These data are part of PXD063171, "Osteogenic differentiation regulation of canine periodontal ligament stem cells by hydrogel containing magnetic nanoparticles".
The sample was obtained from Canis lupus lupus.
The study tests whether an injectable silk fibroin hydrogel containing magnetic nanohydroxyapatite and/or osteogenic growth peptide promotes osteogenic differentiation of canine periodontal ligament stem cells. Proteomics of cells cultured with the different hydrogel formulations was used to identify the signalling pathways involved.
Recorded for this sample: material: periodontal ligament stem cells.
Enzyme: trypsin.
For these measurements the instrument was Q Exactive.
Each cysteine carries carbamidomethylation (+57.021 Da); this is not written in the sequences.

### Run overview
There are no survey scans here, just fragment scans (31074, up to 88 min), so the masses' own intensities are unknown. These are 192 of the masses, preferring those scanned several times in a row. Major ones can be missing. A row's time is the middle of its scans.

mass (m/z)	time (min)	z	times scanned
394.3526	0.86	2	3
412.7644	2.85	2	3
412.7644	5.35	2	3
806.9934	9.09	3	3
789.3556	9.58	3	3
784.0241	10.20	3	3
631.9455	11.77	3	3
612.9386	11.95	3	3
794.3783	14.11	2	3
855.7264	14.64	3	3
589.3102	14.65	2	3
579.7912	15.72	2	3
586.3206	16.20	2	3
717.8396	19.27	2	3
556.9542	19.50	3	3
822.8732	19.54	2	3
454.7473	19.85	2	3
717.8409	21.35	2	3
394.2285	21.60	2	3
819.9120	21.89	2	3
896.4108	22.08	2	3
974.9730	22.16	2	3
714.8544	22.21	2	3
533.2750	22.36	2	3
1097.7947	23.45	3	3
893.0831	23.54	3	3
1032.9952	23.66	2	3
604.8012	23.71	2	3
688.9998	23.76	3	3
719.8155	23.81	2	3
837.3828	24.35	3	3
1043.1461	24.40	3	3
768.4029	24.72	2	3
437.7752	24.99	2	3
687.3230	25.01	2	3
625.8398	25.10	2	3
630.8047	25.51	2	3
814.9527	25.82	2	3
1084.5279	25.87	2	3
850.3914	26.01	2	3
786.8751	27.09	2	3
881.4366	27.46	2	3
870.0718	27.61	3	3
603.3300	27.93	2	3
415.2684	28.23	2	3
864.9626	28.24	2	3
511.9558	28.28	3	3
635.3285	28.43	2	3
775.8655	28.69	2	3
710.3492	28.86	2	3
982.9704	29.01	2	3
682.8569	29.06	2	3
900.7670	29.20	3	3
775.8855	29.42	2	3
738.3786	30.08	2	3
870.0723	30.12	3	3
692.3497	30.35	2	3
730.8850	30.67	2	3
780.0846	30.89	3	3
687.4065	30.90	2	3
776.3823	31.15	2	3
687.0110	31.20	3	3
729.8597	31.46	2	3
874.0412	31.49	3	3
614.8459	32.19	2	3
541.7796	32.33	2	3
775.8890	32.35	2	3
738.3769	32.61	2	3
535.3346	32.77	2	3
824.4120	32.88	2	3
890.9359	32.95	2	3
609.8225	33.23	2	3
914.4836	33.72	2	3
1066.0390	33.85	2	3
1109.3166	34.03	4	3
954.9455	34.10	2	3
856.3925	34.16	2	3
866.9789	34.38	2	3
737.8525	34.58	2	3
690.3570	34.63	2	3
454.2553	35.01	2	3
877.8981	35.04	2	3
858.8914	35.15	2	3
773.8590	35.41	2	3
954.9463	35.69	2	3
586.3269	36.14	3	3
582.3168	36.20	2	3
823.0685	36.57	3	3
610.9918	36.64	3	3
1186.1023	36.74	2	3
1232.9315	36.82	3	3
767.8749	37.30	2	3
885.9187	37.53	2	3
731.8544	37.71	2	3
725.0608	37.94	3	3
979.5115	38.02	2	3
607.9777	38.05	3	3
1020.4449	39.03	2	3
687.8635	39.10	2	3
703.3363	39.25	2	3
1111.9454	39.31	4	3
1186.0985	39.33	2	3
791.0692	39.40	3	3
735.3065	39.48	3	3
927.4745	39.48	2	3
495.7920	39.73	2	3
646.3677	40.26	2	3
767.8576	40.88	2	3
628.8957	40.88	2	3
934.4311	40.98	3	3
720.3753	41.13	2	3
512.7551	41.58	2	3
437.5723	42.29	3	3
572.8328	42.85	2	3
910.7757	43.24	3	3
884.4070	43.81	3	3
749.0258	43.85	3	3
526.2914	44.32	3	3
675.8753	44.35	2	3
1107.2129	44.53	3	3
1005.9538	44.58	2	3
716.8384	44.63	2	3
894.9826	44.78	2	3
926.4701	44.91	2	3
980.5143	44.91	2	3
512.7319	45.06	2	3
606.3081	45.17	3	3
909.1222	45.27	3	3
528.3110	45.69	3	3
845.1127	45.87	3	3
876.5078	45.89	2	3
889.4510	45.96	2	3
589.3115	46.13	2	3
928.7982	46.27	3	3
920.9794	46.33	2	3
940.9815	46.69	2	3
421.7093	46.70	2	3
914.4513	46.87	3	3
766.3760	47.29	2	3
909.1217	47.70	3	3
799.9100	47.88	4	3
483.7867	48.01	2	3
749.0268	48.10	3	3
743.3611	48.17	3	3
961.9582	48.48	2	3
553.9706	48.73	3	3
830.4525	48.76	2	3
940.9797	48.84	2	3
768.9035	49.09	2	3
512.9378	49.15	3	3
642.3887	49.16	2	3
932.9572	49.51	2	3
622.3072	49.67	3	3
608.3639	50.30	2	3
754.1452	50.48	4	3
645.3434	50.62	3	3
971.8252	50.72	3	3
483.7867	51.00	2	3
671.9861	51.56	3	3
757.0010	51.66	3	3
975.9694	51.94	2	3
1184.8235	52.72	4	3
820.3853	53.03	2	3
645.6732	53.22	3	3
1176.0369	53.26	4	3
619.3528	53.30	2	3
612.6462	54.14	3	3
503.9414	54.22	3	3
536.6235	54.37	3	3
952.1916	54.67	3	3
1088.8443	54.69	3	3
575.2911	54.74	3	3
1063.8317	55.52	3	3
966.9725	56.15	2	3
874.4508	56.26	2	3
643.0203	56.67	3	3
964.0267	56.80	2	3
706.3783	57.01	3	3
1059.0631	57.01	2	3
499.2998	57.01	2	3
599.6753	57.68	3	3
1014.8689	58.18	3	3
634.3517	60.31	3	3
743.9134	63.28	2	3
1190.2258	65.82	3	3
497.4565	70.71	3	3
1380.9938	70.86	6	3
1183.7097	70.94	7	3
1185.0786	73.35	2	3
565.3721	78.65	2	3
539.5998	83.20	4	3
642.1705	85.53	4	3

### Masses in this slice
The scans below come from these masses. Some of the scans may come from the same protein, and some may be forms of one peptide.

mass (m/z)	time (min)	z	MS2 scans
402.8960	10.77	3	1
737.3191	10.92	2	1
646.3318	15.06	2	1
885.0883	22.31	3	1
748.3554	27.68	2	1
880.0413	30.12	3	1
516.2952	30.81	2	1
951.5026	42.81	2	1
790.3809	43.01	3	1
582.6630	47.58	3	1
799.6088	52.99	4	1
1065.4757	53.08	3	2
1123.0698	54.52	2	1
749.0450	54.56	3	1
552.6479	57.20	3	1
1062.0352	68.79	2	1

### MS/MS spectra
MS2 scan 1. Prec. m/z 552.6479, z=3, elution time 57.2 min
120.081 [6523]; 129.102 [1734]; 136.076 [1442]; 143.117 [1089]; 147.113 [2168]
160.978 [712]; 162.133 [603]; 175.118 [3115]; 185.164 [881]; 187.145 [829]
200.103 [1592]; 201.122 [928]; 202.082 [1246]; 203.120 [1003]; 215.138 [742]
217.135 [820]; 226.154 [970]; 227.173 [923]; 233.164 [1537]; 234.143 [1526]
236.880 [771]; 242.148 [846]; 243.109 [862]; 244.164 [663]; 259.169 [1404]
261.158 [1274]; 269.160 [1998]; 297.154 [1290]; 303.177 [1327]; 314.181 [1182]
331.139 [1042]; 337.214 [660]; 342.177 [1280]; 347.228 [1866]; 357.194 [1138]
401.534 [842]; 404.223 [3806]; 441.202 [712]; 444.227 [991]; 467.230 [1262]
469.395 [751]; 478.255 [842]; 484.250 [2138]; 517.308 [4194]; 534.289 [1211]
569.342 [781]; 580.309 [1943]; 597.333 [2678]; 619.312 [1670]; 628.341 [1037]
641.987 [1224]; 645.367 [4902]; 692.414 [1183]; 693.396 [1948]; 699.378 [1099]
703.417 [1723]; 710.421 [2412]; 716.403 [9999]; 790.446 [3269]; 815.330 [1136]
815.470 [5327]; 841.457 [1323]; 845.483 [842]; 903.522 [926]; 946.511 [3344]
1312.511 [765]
Rank 1: QNVAAILMVAQLTQR - 99%
From: Multifunctional protein CAD (CAD, A0A8C0MM07)
Identified fragments: 175.12 y1, 187.15 int(LT-CO), 200.10 int(AQ), 215.14 int(LT), 227.17 int(IL), 242.15 int(QL), 243.11 b2, 303.18 y2, 314.18 a3, 342.18 b3, 404.22 y3, 484.25 b5, 517.31 y4, 569.34 a6, 580.31 b6-NH3, 597.33 b6, 628.34 y5-NH3, 645.37 y5, 693.40 b7-NH3, 699.38 y6-NH3, 710.42 b7, 716.40 y6, 815.47 y7, 841.46 b8, 946.51 y8

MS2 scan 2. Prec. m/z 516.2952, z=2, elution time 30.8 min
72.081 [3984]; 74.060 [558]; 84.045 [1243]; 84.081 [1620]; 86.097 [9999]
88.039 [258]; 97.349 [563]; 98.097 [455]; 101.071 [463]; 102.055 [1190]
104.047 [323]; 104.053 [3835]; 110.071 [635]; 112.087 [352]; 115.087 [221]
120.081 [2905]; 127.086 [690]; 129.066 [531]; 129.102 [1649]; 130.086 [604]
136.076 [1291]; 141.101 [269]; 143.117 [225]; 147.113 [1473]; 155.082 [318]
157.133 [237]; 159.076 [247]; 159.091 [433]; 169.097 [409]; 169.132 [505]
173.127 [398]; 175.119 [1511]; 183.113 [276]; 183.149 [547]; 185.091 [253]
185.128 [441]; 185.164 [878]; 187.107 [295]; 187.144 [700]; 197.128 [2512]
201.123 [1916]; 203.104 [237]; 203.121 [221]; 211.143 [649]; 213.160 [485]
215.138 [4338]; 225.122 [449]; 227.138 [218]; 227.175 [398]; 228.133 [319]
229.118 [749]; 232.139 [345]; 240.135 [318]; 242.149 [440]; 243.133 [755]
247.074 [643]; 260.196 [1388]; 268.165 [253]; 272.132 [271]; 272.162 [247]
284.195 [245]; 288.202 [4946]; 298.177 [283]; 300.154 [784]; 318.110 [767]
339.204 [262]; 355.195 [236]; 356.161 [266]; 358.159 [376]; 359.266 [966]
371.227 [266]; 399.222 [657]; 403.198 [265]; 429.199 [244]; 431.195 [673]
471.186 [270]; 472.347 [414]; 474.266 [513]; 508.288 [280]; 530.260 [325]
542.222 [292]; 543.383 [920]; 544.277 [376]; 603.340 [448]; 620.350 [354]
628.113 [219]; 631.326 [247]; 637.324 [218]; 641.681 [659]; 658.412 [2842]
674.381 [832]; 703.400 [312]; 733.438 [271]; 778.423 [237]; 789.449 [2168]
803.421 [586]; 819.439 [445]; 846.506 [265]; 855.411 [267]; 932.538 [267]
Rank 1: EIMDALVLK - 99%
From: Leucine rich repeat containing 47 (LRRC47, A0A8P0SNM0)
Identified fragments: 72.08 V immonium, 84.05 E-H2O immonium, 84.08 K-NH3 immonium, 86.10 L/I immonium, 88.04 D immonium, 102.06 a1, 104.05 M immonium, 129.10 y1-H2O, 130.09 y1-NH3, 147.11 y1, 157.13 int(AL-CO), 185.13 int(AL), 185.16 int(LV-CO), 213.16 int(LV), 215.14 a2, 225.12 b2-H2O, 243.13 b2, 247.07 int(MD), 260.20 y2, 284.20 int(ALV), 300.15 int(DAL), 318.11 int(MDA), 356.16 b3-H2O, 359.27 y3, 399.22 int(DALV), 431.20 int(IMDA), 471.19 b4-H2O, 472.35 y4, 542.22 b5-H2O, 543.38 y5, 658.41 y6, 789.45 y7
Another precursor seems to contribute: DLEALISDR, 2+, precursor 516.27. Ions: 175.12 y1, 229.12 b2, 358.16 b3, 429.20 b4, 603.34 y5, 674.38 y6, 803.42 y7

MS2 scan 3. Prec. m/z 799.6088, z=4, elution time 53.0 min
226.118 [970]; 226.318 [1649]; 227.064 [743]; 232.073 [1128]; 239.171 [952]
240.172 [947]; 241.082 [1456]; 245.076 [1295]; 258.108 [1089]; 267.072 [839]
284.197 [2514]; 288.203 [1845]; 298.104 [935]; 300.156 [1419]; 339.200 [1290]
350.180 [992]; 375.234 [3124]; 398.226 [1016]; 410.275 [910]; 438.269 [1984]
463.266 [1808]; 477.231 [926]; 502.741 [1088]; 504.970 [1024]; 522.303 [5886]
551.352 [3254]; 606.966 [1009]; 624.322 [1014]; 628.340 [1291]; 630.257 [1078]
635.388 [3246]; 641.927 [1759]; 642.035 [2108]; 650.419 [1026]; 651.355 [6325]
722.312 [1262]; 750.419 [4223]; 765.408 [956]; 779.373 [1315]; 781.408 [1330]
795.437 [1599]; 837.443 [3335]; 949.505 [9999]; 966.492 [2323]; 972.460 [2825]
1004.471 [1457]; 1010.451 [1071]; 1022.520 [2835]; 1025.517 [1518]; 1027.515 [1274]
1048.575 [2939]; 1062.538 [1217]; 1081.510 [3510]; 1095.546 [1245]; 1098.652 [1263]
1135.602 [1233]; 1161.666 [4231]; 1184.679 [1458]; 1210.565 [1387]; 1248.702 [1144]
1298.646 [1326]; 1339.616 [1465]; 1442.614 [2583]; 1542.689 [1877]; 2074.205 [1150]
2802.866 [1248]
Rank 1: ALVLDCHYPEDEVGQEEEDESDIFSIR picked at isotope +1 - 98%
From: Complement component 1 Q subcomponent-binding protein, mitochondrial (C1QBP, A0A8I3MHG7)
Identified fragments: 284.20 b3, 288.20 y2, 375.23 y3, 522.30 y4, 635.39 y5, 750.42 y6, 837.44 y7, 966.49 y8, 972.46 b8, 1081.51 y9, 1210.57 y10, 1339.62 y11, 1442.61 b12

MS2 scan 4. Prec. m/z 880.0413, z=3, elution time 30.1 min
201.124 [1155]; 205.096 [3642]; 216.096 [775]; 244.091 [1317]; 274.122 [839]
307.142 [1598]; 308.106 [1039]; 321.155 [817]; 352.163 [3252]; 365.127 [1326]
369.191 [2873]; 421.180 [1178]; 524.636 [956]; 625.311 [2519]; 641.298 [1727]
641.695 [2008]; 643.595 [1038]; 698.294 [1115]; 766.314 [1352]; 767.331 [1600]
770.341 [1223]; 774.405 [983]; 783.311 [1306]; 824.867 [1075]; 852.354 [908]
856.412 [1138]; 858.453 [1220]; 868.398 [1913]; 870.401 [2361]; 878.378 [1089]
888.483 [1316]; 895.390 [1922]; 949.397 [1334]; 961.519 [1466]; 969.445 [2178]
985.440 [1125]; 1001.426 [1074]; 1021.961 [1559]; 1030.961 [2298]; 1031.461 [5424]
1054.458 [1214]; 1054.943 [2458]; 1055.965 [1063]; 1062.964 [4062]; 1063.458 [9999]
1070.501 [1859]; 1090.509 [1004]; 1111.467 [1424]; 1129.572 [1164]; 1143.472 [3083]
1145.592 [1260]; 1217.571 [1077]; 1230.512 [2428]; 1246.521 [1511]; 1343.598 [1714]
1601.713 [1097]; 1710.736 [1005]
Rank 1: no reliable match

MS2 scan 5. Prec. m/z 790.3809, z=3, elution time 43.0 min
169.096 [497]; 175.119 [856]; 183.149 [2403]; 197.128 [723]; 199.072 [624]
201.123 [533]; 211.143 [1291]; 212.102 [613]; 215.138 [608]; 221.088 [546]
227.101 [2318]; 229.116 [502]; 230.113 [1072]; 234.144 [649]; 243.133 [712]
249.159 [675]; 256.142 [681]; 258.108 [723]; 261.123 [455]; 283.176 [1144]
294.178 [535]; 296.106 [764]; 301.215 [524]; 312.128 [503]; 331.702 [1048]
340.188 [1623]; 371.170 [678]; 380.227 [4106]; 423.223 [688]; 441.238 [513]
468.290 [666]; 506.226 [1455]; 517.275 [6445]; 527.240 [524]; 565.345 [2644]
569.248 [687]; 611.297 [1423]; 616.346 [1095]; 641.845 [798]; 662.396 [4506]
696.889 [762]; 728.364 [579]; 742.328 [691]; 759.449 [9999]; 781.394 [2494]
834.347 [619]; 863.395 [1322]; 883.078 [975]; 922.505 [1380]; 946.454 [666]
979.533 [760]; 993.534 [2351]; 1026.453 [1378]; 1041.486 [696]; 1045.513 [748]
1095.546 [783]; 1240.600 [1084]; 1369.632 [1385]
Rank 1: AAEPELMGTLDGTCYPPPPVPR picked at isotope +1 - 90%
From: Multifunctional protein CAD (CAD, A0A8C0MM07)
Identified fragments: 175.12 y1, 283.18 y5++, 294.18 int(PPV), 331.70 y6++, 340.19 int(PEL), 380.23 y7++, 468.29 y4, 565.35 y5, 611.30 b6, 662.40 y6, 759.45 y7, 922.51 y8, 1240.60 y11

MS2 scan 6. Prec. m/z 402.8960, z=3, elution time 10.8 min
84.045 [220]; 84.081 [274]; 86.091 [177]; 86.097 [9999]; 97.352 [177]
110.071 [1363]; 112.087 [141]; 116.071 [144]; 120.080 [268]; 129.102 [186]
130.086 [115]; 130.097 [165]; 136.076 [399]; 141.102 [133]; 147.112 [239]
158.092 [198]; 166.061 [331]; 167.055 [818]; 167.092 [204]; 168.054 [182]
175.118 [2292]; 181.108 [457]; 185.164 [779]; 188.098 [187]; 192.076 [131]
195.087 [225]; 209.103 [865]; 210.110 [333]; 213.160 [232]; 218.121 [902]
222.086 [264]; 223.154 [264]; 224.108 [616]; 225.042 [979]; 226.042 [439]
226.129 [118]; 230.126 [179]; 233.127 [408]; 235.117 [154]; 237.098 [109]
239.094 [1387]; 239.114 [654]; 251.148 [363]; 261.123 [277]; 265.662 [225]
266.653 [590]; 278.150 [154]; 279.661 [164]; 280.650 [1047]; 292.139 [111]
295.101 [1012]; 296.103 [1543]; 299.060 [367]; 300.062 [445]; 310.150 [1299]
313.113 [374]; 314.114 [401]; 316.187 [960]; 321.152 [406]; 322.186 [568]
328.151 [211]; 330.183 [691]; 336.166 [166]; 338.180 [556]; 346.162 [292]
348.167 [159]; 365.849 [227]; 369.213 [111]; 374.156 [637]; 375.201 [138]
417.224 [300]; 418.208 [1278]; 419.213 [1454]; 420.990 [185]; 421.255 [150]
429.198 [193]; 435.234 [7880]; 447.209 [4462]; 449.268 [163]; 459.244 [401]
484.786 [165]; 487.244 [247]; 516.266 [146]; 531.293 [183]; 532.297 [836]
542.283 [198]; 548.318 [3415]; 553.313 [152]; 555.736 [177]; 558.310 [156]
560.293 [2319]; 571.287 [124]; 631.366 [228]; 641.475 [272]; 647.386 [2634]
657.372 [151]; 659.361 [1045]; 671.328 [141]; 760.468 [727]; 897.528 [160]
Rank 1: THAHIVIPYR - 99%
From: Amyloid-beta A4 protein (Q56JK6)
Identified fragments: 86.10 L/I immonium, 110.07 H immonium, 112.09 R-NH3 immonium, 136.08 Y immonium, 158.09 y1-NH3, 175.12 y1, 181.11 int(HA-CO), 185.16 int(IV-CO), 209.10 int(HA), 213.16 int(IV), 218.12 y3++, 223.15 int(HI-CO), 224.11 b4++, 233.13 int(PY-CO), 239.11 b2, 251.15 int(HI), 261.12 int(PY), 280.65 b5++, 292.14 b3-H2O, 310.15 b3, 321.15 y2-NH3, 322.19 int(AHI), 330.18 b6++, 338.18 y2, 346.16 int(HAH), 369.21 y9+++, 417.22 y3-H2O, 418.21 y3-NH3, 419.21 a4, 421.26 int(AHIV), 429.20 b4-H2O, 435.23 y3, 447.21 b4, 449.27 y7++, 459.24 int(HAHI), 484.79 y8++, 531.29 y4-NH3, 532.30 a5, 542.28 b5-H2O, 548.32 y4, 553.31 y9++, 560.29 b5, 631.37 a6, 647.39 y5, 659.36 b6, 760.47 y6, 897.53 y7

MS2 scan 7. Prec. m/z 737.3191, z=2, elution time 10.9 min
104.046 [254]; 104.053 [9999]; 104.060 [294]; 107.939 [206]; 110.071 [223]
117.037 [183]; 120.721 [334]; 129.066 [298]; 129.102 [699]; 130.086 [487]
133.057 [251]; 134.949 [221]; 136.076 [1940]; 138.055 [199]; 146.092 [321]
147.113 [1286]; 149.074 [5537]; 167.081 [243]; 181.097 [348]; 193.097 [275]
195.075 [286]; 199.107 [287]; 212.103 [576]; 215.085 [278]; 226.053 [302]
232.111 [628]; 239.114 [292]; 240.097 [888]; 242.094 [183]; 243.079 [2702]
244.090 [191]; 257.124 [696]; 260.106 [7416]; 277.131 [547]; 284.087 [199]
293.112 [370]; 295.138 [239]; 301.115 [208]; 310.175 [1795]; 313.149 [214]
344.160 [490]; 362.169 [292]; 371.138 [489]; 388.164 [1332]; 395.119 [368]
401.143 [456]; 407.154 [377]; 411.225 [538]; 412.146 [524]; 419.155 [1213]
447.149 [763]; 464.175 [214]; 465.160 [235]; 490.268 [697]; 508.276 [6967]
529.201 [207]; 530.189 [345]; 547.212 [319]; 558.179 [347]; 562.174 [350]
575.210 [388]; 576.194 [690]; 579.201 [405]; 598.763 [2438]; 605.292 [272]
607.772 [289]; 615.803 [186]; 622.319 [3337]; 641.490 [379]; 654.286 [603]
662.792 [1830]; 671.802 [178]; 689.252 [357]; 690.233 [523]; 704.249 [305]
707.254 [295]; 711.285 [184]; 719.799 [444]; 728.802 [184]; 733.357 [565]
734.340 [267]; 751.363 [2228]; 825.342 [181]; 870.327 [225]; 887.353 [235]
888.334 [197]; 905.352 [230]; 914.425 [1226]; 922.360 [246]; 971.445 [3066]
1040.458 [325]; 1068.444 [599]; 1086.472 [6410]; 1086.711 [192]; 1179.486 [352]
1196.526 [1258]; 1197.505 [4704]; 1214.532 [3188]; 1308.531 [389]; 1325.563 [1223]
Rank 1: MQQN[Deamidated]GYENPTYK - 99%
From: Amyloid-beta A4 protein (Q56JK6)
Identified fragments: 104.05 M immonium, 129.10 y1-H2O, 130.09 y1-NH3, 136.08 Y immonium, 147.11 y1, 181.10 int(PT-H2O), 199.11 int(PT), 212.10 int(NP), 232.11 a2, 242.09 b2-H2O, 243.08 b2-NH3, 257.12 int(QQ), 260.11 b2, 293.11 int(YE), 295.14 int(NPT-H2O), 301.12 int(QN[Deamidated]G), 310.18 y2, 313.15 int(NPT), 344.16 int(PTY-H2O), 362.17 int(PTY), 371.14 b3-NH3, 388.16 b3, 407.15 int(YEN), 411.23 y3, 464.18 int(QN[Deamidated]GY), 465.16 int(N[Deamidated]GYE), 490.27 y4-H2O, 508.28 y4, 598.76 y10-H2O++, 605.29 y5-NH3, 607.77 y10++, 622.32 y5, 662.79 y11-H2O++, 671.80 y11++, 728.80 precursor-NH3++, 733.36 y6-H2O, 734.34 y6-NH3, 751.36 y6, 914.43 y7, 971.45 y8, 1086.47 y9, 1196.53 y10-H2O, 1197.51 y10-NH3, 1214.53 y10, 1325.56 y11-NH3

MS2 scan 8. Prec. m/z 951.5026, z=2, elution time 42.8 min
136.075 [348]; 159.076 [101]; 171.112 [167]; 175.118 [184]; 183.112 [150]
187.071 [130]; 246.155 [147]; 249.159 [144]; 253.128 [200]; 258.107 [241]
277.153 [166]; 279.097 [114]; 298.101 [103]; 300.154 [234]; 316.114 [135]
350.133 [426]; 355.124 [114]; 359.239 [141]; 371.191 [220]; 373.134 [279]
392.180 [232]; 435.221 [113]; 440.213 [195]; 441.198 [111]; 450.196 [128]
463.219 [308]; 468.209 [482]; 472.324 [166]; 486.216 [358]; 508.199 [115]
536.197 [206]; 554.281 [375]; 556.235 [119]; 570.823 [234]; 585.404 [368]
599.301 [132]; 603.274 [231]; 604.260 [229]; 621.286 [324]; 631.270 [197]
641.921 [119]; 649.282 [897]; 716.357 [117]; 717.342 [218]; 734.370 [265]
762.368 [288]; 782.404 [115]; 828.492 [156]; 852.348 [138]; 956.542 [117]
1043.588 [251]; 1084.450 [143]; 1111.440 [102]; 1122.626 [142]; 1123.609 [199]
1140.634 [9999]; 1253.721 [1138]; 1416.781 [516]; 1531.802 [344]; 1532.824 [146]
Rank 1: LGEADYIPSQQDILLAR - 99%
From: G protein subunit alpha 13 (GNA13, A0A8C0LSB2)
Identified fragments: 136.08 Y immonium, 159.08 int(GE-CO), 171.11 b2, 175.12 y1, 187.07 int(GE), 246.16 y2, 249.16 int(YI-CO), 258.11 int(GEA), 277.15 int(YI), 279.10 int(DY), 298.10 int(EAD-H2O), 300.15 b3, 316.11 int(EAD), 350.13 int(ADY), 359.24 y3, 371.19 b4, 373.13 int(GEAD), 392.18 int(DYI), 463.22 int(ADYI), 468.21 b5-H2O, 472.32 y4, 486.22 b5, 556.24 int(PSQQD), 570.82 y10++, 585.40 y5, 621.29 a6, 631.27 b6-H2O, 649.28 b6, 734.37 a7, 762.37 b7, 828.49 y7, 956.54 y8, 1043.59 y9, 1122.63 y10-H2O, 1123.61 y10-NH3, 1140.63 y10, 1253.72 y11, 1416.78 y12, 1531.80 y13

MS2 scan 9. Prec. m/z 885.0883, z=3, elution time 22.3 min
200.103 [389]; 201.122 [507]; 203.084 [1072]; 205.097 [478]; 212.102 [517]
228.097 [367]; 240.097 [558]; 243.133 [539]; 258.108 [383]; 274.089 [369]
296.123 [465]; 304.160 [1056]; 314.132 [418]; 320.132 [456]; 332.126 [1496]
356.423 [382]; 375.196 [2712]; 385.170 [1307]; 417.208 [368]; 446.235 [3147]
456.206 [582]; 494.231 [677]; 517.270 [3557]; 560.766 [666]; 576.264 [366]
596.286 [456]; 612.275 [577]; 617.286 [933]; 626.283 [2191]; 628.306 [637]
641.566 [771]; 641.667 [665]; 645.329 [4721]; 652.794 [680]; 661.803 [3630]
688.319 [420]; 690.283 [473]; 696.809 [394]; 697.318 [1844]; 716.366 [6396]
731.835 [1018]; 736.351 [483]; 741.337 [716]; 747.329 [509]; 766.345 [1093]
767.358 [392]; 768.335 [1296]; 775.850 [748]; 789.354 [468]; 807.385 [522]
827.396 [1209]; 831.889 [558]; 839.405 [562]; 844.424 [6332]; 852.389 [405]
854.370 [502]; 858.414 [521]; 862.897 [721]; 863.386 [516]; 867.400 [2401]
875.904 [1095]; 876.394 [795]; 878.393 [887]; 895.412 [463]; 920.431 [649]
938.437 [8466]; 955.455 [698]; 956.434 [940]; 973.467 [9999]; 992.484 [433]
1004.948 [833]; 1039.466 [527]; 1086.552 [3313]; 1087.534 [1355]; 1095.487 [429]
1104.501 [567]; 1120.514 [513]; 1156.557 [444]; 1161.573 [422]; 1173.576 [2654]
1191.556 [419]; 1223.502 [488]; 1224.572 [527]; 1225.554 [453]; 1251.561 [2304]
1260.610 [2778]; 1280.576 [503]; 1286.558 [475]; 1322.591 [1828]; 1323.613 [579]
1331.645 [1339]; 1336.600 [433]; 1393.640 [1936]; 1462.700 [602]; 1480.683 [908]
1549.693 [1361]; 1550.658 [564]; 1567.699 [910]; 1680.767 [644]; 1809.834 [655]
Rank 1: MAEIGEHVAPSEAASSLEQAQAAAER - 99%
From: Multifunctional protein CAD (CAD, A0A8C0MM07)
Identified fragments: 200.10 int(QA), 201.12 int(SL), 203.08 b2, 240.10 int(EQ-H2O), 243.13 int(EI), 258.11 int(EQ), 296.12 int(PSE-H2O), 304.16 y2, 314.13 int(PSE), 332.13 b3, 375.20 y3, 385.17 int(APSE), 446.24 y4, 456.21 int(PSEAA), 517.27 y5, 617.29 b12-H2O++, 626.28 b12++, 628.31 y6-NH3, 645.33 y6, 652.79 b13-H2O++, 661.80 b13++, 688.32 b14-H2O++, 697.32 b14++, 716.37 y7, 731.84 b15-H2O++, 768.34 b7, 827.40 y8-NH3, 831.89 b17-H2O++, 839.41 a8, 844.42 y8, 858.41 y17++, 867.40 b8, 920.43 b9-H2O, 938.44 b9, 955.46 y9-H2O, 956.43 y9-NH3, 973.47 y9, 1004.95 b20++, 1086.55 y10, 1104.50 b22++, 1156.56 y11-NH3, 1161.57 y23++, 1173.58 y11, 1251.56 b12, 1260.61 y12, 1322.59 b13, 1331.65 y13, 1393.64 b14, 1480.68 b15, 1549.69 b16-H2O, 1567.70 b16, 1680.77 b17, 1809.83 b18

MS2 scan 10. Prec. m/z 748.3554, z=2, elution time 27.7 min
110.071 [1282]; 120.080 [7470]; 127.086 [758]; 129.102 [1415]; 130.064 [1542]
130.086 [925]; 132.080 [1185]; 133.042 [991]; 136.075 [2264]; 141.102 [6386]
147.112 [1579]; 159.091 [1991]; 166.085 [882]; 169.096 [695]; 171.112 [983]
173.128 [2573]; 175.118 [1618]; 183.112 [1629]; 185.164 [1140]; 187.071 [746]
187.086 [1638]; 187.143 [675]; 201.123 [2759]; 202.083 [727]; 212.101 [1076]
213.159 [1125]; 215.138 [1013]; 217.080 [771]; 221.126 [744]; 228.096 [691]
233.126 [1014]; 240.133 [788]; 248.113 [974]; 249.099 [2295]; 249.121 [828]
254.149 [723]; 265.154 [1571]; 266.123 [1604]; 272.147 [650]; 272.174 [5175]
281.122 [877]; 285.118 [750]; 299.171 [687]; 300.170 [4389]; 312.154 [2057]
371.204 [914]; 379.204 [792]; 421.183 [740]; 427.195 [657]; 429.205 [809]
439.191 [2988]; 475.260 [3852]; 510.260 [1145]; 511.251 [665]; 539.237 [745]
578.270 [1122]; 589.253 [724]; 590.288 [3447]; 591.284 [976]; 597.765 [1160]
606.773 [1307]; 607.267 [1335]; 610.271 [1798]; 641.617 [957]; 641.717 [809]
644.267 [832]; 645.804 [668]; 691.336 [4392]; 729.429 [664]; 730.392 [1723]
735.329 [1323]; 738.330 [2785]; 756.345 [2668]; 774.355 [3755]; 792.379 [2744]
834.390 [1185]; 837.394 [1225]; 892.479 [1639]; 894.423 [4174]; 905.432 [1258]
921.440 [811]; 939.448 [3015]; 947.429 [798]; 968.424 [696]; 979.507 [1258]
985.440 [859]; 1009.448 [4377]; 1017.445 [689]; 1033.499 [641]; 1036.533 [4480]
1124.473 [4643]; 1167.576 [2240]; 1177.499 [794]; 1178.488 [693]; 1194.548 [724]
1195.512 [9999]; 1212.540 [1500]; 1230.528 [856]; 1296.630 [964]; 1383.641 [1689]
Rank 1: EVSFQAVGESEWK - 90%
From: Complement component 1 Q subcomponent-binding protein, mitochondrial (C1QBP, A0A8I3MHG7)
Identified fragments: 120.08 F immonium, 129.10 y1-H2O, 130.09 y1-NH3, 147.11 y1, 159.09 W immonium, 201.12 a2, 591.28 b5, 735.33 y6, 834.39 y7, 905.43 y8, 947.43 b9, 1017.45 b10-NH3, 1033.50 y9

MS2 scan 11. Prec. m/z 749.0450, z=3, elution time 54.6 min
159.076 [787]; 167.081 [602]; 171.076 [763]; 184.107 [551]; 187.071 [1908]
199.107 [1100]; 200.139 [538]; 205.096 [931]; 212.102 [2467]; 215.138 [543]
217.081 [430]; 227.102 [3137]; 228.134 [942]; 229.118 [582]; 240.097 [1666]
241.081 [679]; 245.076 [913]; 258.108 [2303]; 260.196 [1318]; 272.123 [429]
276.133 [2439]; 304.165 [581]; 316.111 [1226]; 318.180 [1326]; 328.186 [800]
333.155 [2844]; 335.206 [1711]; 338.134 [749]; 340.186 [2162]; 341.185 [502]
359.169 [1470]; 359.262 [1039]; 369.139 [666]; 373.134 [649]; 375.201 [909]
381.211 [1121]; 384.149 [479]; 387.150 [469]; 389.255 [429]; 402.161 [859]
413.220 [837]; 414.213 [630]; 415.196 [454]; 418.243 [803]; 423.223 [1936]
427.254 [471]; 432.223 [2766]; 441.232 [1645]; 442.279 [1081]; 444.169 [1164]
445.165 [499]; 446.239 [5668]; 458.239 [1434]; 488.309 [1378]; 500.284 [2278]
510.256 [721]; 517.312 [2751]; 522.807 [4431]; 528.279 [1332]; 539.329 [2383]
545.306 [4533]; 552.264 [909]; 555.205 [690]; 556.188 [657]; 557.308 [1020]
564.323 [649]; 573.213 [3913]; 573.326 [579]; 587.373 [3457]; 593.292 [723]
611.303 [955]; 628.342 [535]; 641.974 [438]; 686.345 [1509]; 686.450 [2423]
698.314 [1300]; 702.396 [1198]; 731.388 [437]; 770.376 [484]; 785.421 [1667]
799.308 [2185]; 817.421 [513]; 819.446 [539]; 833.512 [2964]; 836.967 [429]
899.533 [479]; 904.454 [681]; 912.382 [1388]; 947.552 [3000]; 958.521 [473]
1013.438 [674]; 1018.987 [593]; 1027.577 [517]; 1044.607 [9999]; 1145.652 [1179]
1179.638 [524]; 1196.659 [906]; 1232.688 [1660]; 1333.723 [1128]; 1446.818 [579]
Rank 1: ADEQEPELTSTPNFVVEVIK - 99%
From: Complement component 1 Q subcomponent-binding protein, mitochondrial (C1QBP, A0A8I3MHG7)
Identified fragments: 159.08 a2, 187.07 b2, 260.20 y2, 316.11 b3, 328.19 int(VVE), 340.19 int(PEL), 359.17 int(PNF), 359.26 y3, 369.14 int(EQE-H2O), 373.13 int(DEQ), 387.15 int(EQE), 427.25 int(VVEV), 441.23 int(PELT), 444.17 b4, 458.24 int(PNFV), 488.31 y4, 522.81 y9++, 555.21 b5-H2O, 556.19 b5-NH3, 557.31 int(PNFVV), 564.32 y10-H2O++, 573.21 b5, 573.33 y10++, 587.37 y5, 686.35 int(PNFVVE), 686.45 y6, 799.31 b7, 833.51 y7, 836.97 y15++, 912.38 b8, 947.55 y8, 1013.44 b9, 1027.58 y9-NH3, 1044.61 y9, 1145.65 y10, 1232.69 y11, 1333.72 y12, 1446.82 y13

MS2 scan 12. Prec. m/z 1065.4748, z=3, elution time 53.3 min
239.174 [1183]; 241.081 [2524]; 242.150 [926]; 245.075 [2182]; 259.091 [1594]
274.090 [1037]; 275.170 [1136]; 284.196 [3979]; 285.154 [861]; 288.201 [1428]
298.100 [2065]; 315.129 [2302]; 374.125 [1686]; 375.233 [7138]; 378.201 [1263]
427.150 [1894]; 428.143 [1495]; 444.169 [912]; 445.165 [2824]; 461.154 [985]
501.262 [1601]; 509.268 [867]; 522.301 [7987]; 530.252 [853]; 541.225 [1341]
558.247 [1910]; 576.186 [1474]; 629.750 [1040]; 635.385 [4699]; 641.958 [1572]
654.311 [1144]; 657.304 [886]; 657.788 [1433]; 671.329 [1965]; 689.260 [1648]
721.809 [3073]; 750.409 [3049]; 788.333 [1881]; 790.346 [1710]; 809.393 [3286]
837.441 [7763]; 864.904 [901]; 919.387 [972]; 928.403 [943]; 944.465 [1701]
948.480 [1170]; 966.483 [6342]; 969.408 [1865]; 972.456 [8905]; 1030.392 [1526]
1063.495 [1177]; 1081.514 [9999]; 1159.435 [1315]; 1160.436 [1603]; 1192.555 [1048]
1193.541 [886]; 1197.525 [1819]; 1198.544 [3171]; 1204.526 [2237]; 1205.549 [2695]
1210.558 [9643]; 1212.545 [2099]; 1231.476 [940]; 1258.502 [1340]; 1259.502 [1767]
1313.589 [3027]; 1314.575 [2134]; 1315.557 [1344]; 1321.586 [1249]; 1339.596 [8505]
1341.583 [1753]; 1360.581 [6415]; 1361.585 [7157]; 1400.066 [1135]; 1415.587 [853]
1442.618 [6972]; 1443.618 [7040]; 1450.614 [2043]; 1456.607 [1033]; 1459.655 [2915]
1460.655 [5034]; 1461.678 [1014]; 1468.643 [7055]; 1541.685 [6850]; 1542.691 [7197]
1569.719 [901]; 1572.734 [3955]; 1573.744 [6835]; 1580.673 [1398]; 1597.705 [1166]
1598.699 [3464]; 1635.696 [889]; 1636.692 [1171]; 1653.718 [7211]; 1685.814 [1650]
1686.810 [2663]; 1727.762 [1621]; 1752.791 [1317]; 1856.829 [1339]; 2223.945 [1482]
Rank 1: ALVLDCHYPEDEVGQEEEDESDIFSIR - 99%
From: Complement component 1 Q subcomponent-binding protein, mitochondrial (C1QBP, A0A8I3MHG7)
Identified fragments: 241.08 int(EE-H2O), 245.08 int(ED), 259.09 int(EE), 284.20 b3, 285.15 int(VGQ), 288.20 y2, 315.13 int(GQE), 375.23 y3, 444.17 int(GQEE), 522.30 y4, 576.19 int(DCHY), 635.39 y5, 721.81 b12++, 750.41 y6, 790.35 y13-NH3++, 809.39 b7, 837.44 y7, 928.40 b16++, 944.47 a8, 948.48 y8-H2O, 966.48 y8, 972.46 b8, 1063.50 y9-H2O, 1081.51 y9, 1198.54 b10, 1210.56 y10, 1321.59 y11-H2O, 1339.60 y11, 1442.62 b12, 1443.62 b12 isotope, 1450.61 y12-H2O, 1468.64 y12, 1541.69 b13, 1542.69 b13 isotope, 1597.71 precursor++, 1598.70 b14, 1635.70 y14-H2O, 1636.69 y14-NH3, 1653.72 y14, 1752.79 y15

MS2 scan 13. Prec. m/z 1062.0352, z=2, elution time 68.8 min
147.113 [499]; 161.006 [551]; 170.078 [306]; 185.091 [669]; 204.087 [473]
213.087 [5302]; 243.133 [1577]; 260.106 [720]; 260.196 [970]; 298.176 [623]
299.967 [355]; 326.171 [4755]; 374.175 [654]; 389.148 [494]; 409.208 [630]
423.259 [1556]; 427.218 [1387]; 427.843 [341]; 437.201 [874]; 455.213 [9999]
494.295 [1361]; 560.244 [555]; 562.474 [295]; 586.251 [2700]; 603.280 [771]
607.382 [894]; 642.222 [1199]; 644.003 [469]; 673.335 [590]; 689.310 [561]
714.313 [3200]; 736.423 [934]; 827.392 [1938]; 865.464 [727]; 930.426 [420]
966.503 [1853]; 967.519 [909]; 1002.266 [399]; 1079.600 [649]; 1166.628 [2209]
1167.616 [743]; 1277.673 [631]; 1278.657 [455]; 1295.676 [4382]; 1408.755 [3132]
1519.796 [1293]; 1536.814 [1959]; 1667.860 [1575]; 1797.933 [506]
Rank 1: ADLEMQIENLTEELAYLK - 90%
From: Keratin 12 (KRT12, A3RF35) (or a close relative)
Identified fragments: 147.11 y1, 260.20 y2, 423.26 y3, 494.30 y4, 560.24 b5, 607.38 y5, 736.42 y6, 865.46 y7, 930.43 b8, 966.50 y8, 1079.60 y9

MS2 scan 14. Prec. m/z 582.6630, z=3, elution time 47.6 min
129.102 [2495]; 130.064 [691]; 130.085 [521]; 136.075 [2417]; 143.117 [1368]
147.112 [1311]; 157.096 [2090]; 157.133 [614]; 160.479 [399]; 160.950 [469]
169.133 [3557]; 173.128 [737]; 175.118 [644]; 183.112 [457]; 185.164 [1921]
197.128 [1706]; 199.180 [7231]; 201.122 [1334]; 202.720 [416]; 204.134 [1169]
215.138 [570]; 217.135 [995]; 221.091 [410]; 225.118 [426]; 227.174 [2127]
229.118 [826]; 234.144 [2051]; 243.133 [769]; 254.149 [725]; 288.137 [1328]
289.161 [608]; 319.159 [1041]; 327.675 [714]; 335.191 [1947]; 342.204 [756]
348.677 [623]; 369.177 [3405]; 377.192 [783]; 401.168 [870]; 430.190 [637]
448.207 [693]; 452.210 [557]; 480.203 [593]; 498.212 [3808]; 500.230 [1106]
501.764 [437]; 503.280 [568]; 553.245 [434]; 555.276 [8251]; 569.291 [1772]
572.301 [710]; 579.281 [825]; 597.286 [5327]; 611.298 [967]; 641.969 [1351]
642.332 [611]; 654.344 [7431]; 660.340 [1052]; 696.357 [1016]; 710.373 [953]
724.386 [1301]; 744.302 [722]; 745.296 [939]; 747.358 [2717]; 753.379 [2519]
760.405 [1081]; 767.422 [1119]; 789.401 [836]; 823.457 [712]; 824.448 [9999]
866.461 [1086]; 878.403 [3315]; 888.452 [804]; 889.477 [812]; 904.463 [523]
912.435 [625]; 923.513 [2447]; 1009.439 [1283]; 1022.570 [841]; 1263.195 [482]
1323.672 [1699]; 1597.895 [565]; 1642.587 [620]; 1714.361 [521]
Rank 1: IIPVGDEVVGIVGYTSK - 99%
From: 5'-nucleotidase (NT5E, A0A8C0NBJ4)
Identified fragments: 129.10 y1-H2O, 130.09 y1-NH3, 136.08 Y immonium, 147.11 y1, 157.10 int(VG), 169.13 int(PV-CO), 197.13 int(PV), 199.18 a2, 201.12 int(EV-CO), 221.09 int(GY), 227.17 b2, 229.12 int(EV), 234.14 y2, 254.15 int(PVG), 319.16 y6-NH3++, 327.68 y6++, 335.19 y3, 369.18 int(PVGD), 401.17 int(VGDE), 503.28 y10-NH3++, 555.28 y5, 597.29 int(PVGDEV), 654.34 y6, 724.39 b7, 760.41 y15++, 767.42 y7, 823.46 b8, 824.45 y8, 923.51 y9, 1022.57 y10, 1323.67 y13

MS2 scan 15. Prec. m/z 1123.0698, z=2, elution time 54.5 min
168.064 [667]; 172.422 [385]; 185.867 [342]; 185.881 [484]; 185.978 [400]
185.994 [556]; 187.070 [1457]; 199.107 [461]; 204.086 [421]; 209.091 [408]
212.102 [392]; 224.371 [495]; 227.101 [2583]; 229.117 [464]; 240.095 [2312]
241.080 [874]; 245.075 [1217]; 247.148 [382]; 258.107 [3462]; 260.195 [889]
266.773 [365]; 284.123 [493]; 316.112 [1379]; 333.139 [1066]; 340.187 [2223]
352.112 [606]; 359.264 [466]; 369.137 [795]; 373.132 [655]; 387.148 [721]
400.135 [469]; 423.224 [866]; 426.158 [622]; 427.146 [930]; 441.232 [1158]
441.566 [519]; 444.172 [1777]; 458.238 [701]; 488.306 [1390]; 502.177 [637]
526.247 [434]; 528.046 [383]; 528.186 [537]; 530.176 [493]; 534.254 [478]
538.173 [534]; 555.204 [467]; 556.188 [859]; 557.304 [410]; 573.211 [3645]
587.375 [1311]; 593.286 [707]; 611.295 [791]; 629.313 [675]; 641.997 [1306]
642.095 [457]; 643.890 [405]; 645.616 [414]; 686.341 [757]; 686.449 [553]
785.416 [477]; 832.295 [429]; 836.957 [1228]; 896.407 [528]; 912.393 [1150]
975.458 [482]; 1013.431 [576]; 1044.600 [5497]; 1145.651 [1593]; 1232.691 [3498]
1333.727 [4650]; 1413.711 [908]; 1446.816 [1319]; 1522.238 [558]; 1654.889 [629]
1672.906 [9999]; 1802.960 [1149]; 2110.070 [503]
The same neutral mass as scan 11, in a different charge state and at about the same time. Shared peaks include that scan's y5, y6, y9, y10, y11, y12, y13 and y15++.
Rank 1: ADEQEPELTSTPNFVVEVIK - 99%
From: Complement component 1 Q subcomponent-binding protein, mitochondrial (C1QBP, A0A8I3MHG7)
Identified fragments: 187.07 b2, 199.11 int(TP), 209.09 int(EP-H2O), 212.10 int(PN), 227.10 int(EP), 229.12 int(VE), 240.10 int(EQ-H2O), 245.08 int(DE), 258.11 int(EQ), 260.20 y2, 316.11 b3, 340.19 int(PEL), 359.26 y3, 369.14 int(EQE-H2O), 373.13 int(DEQ), 387.15 int(EQE), 426.16 b4-H2O, 427.15 b4-NH3, 441.23 int(PELT), 444.17 b4, 458.24 int(PNFV), 488.31 y4, 502.18 int(DEQE), 555.20 b5-H2O, 556.19 b5-NH3, 557.30 int(PNFVV), 573.21 b5, 587.38 y5, 629.31 int(PELTST), 686.45 y6, 836.96 y15++, 912.39 b8, 1013.43 b9, 1044.60 y9, 1145.65 y10, 1232.69 y11, 1333.73 y12, 1446.82 y13, 1654.89 y15-H2O, 1672.91 y15

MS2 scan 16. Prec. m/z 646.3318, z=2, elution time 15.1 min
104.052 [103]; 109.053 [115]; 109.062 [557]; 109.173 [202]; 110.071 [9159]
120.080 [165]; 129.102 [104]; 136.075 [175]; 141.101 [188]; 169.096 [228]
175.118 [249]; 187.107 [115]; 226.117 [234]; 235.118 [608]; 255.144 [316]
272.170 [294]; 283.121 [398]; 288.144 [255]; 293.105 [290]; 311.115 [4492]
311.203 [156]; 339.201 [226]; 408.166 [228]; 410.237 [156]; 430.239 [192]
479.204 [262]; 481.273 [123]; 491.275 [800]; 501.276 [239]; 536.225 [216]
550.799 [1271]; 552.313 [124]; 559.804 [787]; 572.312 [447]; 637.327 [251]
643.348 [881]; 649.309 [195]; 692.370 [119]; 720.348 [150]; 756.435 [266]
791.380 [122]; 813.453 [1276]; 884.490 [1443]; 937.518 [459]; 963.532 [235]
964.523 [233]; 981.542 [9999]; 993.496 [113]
Rank 1: [Acetyl]-MHPAGLAAAGTPR - 99%
From: Protein YIF1 (YIF1B, A0A8P0T3B2)
Identified fragments: 104.05 M immonium, 110.07 H immonium, 141.10 int(PA-CO), 169.10 int(PA), 175.12 y1, 226.12 int(PAG), 235.12 int(HP), 255.14 y2-NH3, 272.17 y2, 283.12 a2, 293.11 b2-H2O, 311.12 b2, 339.20 int(PAGL), 408.17 b3, 410.24 int(PAGLA), 430.24 y4, 479.20 b4, 481.27 int(PAGLAA), 491.28 y11++, 501.28 y5, 536.23 b5, 550.80 y12-H2O++, 559.80 y12++, 572.31 y6, 637.33 precursor-H2O++, 643.35 y7, 649.31 b6, 720.35 b7, 756.44 y8, 791.38 b8, 813.45 y9, 884.49 y10, 963.53 y11-H2O, 964.52 y11-NH3, 981.54 y11

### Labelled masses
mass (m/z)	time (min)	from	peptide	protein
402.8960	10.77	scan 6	THAHIVIPYR	Amyloid-beta A4 protein (Q56JK6)
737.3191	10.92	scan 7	MQQN[Deamidated]GYENPTYK	Amyloid-beta A4 protein (Q56JK6)
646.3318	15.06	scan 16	[Acetyl]-MHPAGLAAAGTPR	YIF1B
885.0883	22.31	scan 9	MAEIGEHVAPSEAASSLEQAQAAAER	CAD
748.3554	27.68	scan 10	EVSFQAVGESEWK	C1QBP
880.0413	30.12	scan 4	unknown	-
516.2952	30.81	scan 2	EIMDALVLK	LRRC47
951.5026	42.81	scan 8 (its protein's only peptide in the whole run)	LGEADYIPSQQDILLAR	GNA13 (rests on one peptide)
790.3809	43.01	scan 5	AAEPELMGTLDGTCYPPPPVPR picked at isotope +1	CAD
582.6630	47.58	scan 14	IIPVGDEVVGIVGYTSK	NT5E
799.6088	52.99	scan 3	ALVLDCHYPEDEVGQEEEDESDIFSIR picked at isotope +1	C1QBP
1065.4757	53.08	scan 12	ALVLDCHYPEDEVGQEEEDESDIFSIR	C1QBP
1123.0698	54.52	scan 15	ADEQEPELTSTPNFVVEVIK	C1QBP
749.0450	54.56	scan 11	ADEQEPELTSTPNFVVEVIK	C1QBP
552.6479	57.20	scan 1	QNVAAILMVAQLTQR	CAD
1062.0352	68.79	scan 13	ADLEMQIENLTEELAYLK	KRT12 (or a close relative)

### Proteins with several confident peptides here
- Scans 1, 5 and 9: 3 peptides of Multifunctional protein CAD (CAD, A0A8C0MM07). These scans cover residues 522-547, 1594-1608 and 1893-1914 of its 2242 residues.
- Scans 3, 10, 11, 12 and 15: 3 peptides of Complement component 1 Q subcomponent-binding protein, mitochondrial (C1QBP, A0A8I3MHG7). These scans cover residues 314-333 and 339-378 of its 440 residues.
- Scans 6 and 7: 2 peptides of Amyloid-beta A4 protein (Q56JK6). These scans cover residues 107-116 and 752-763 of its 770 residues.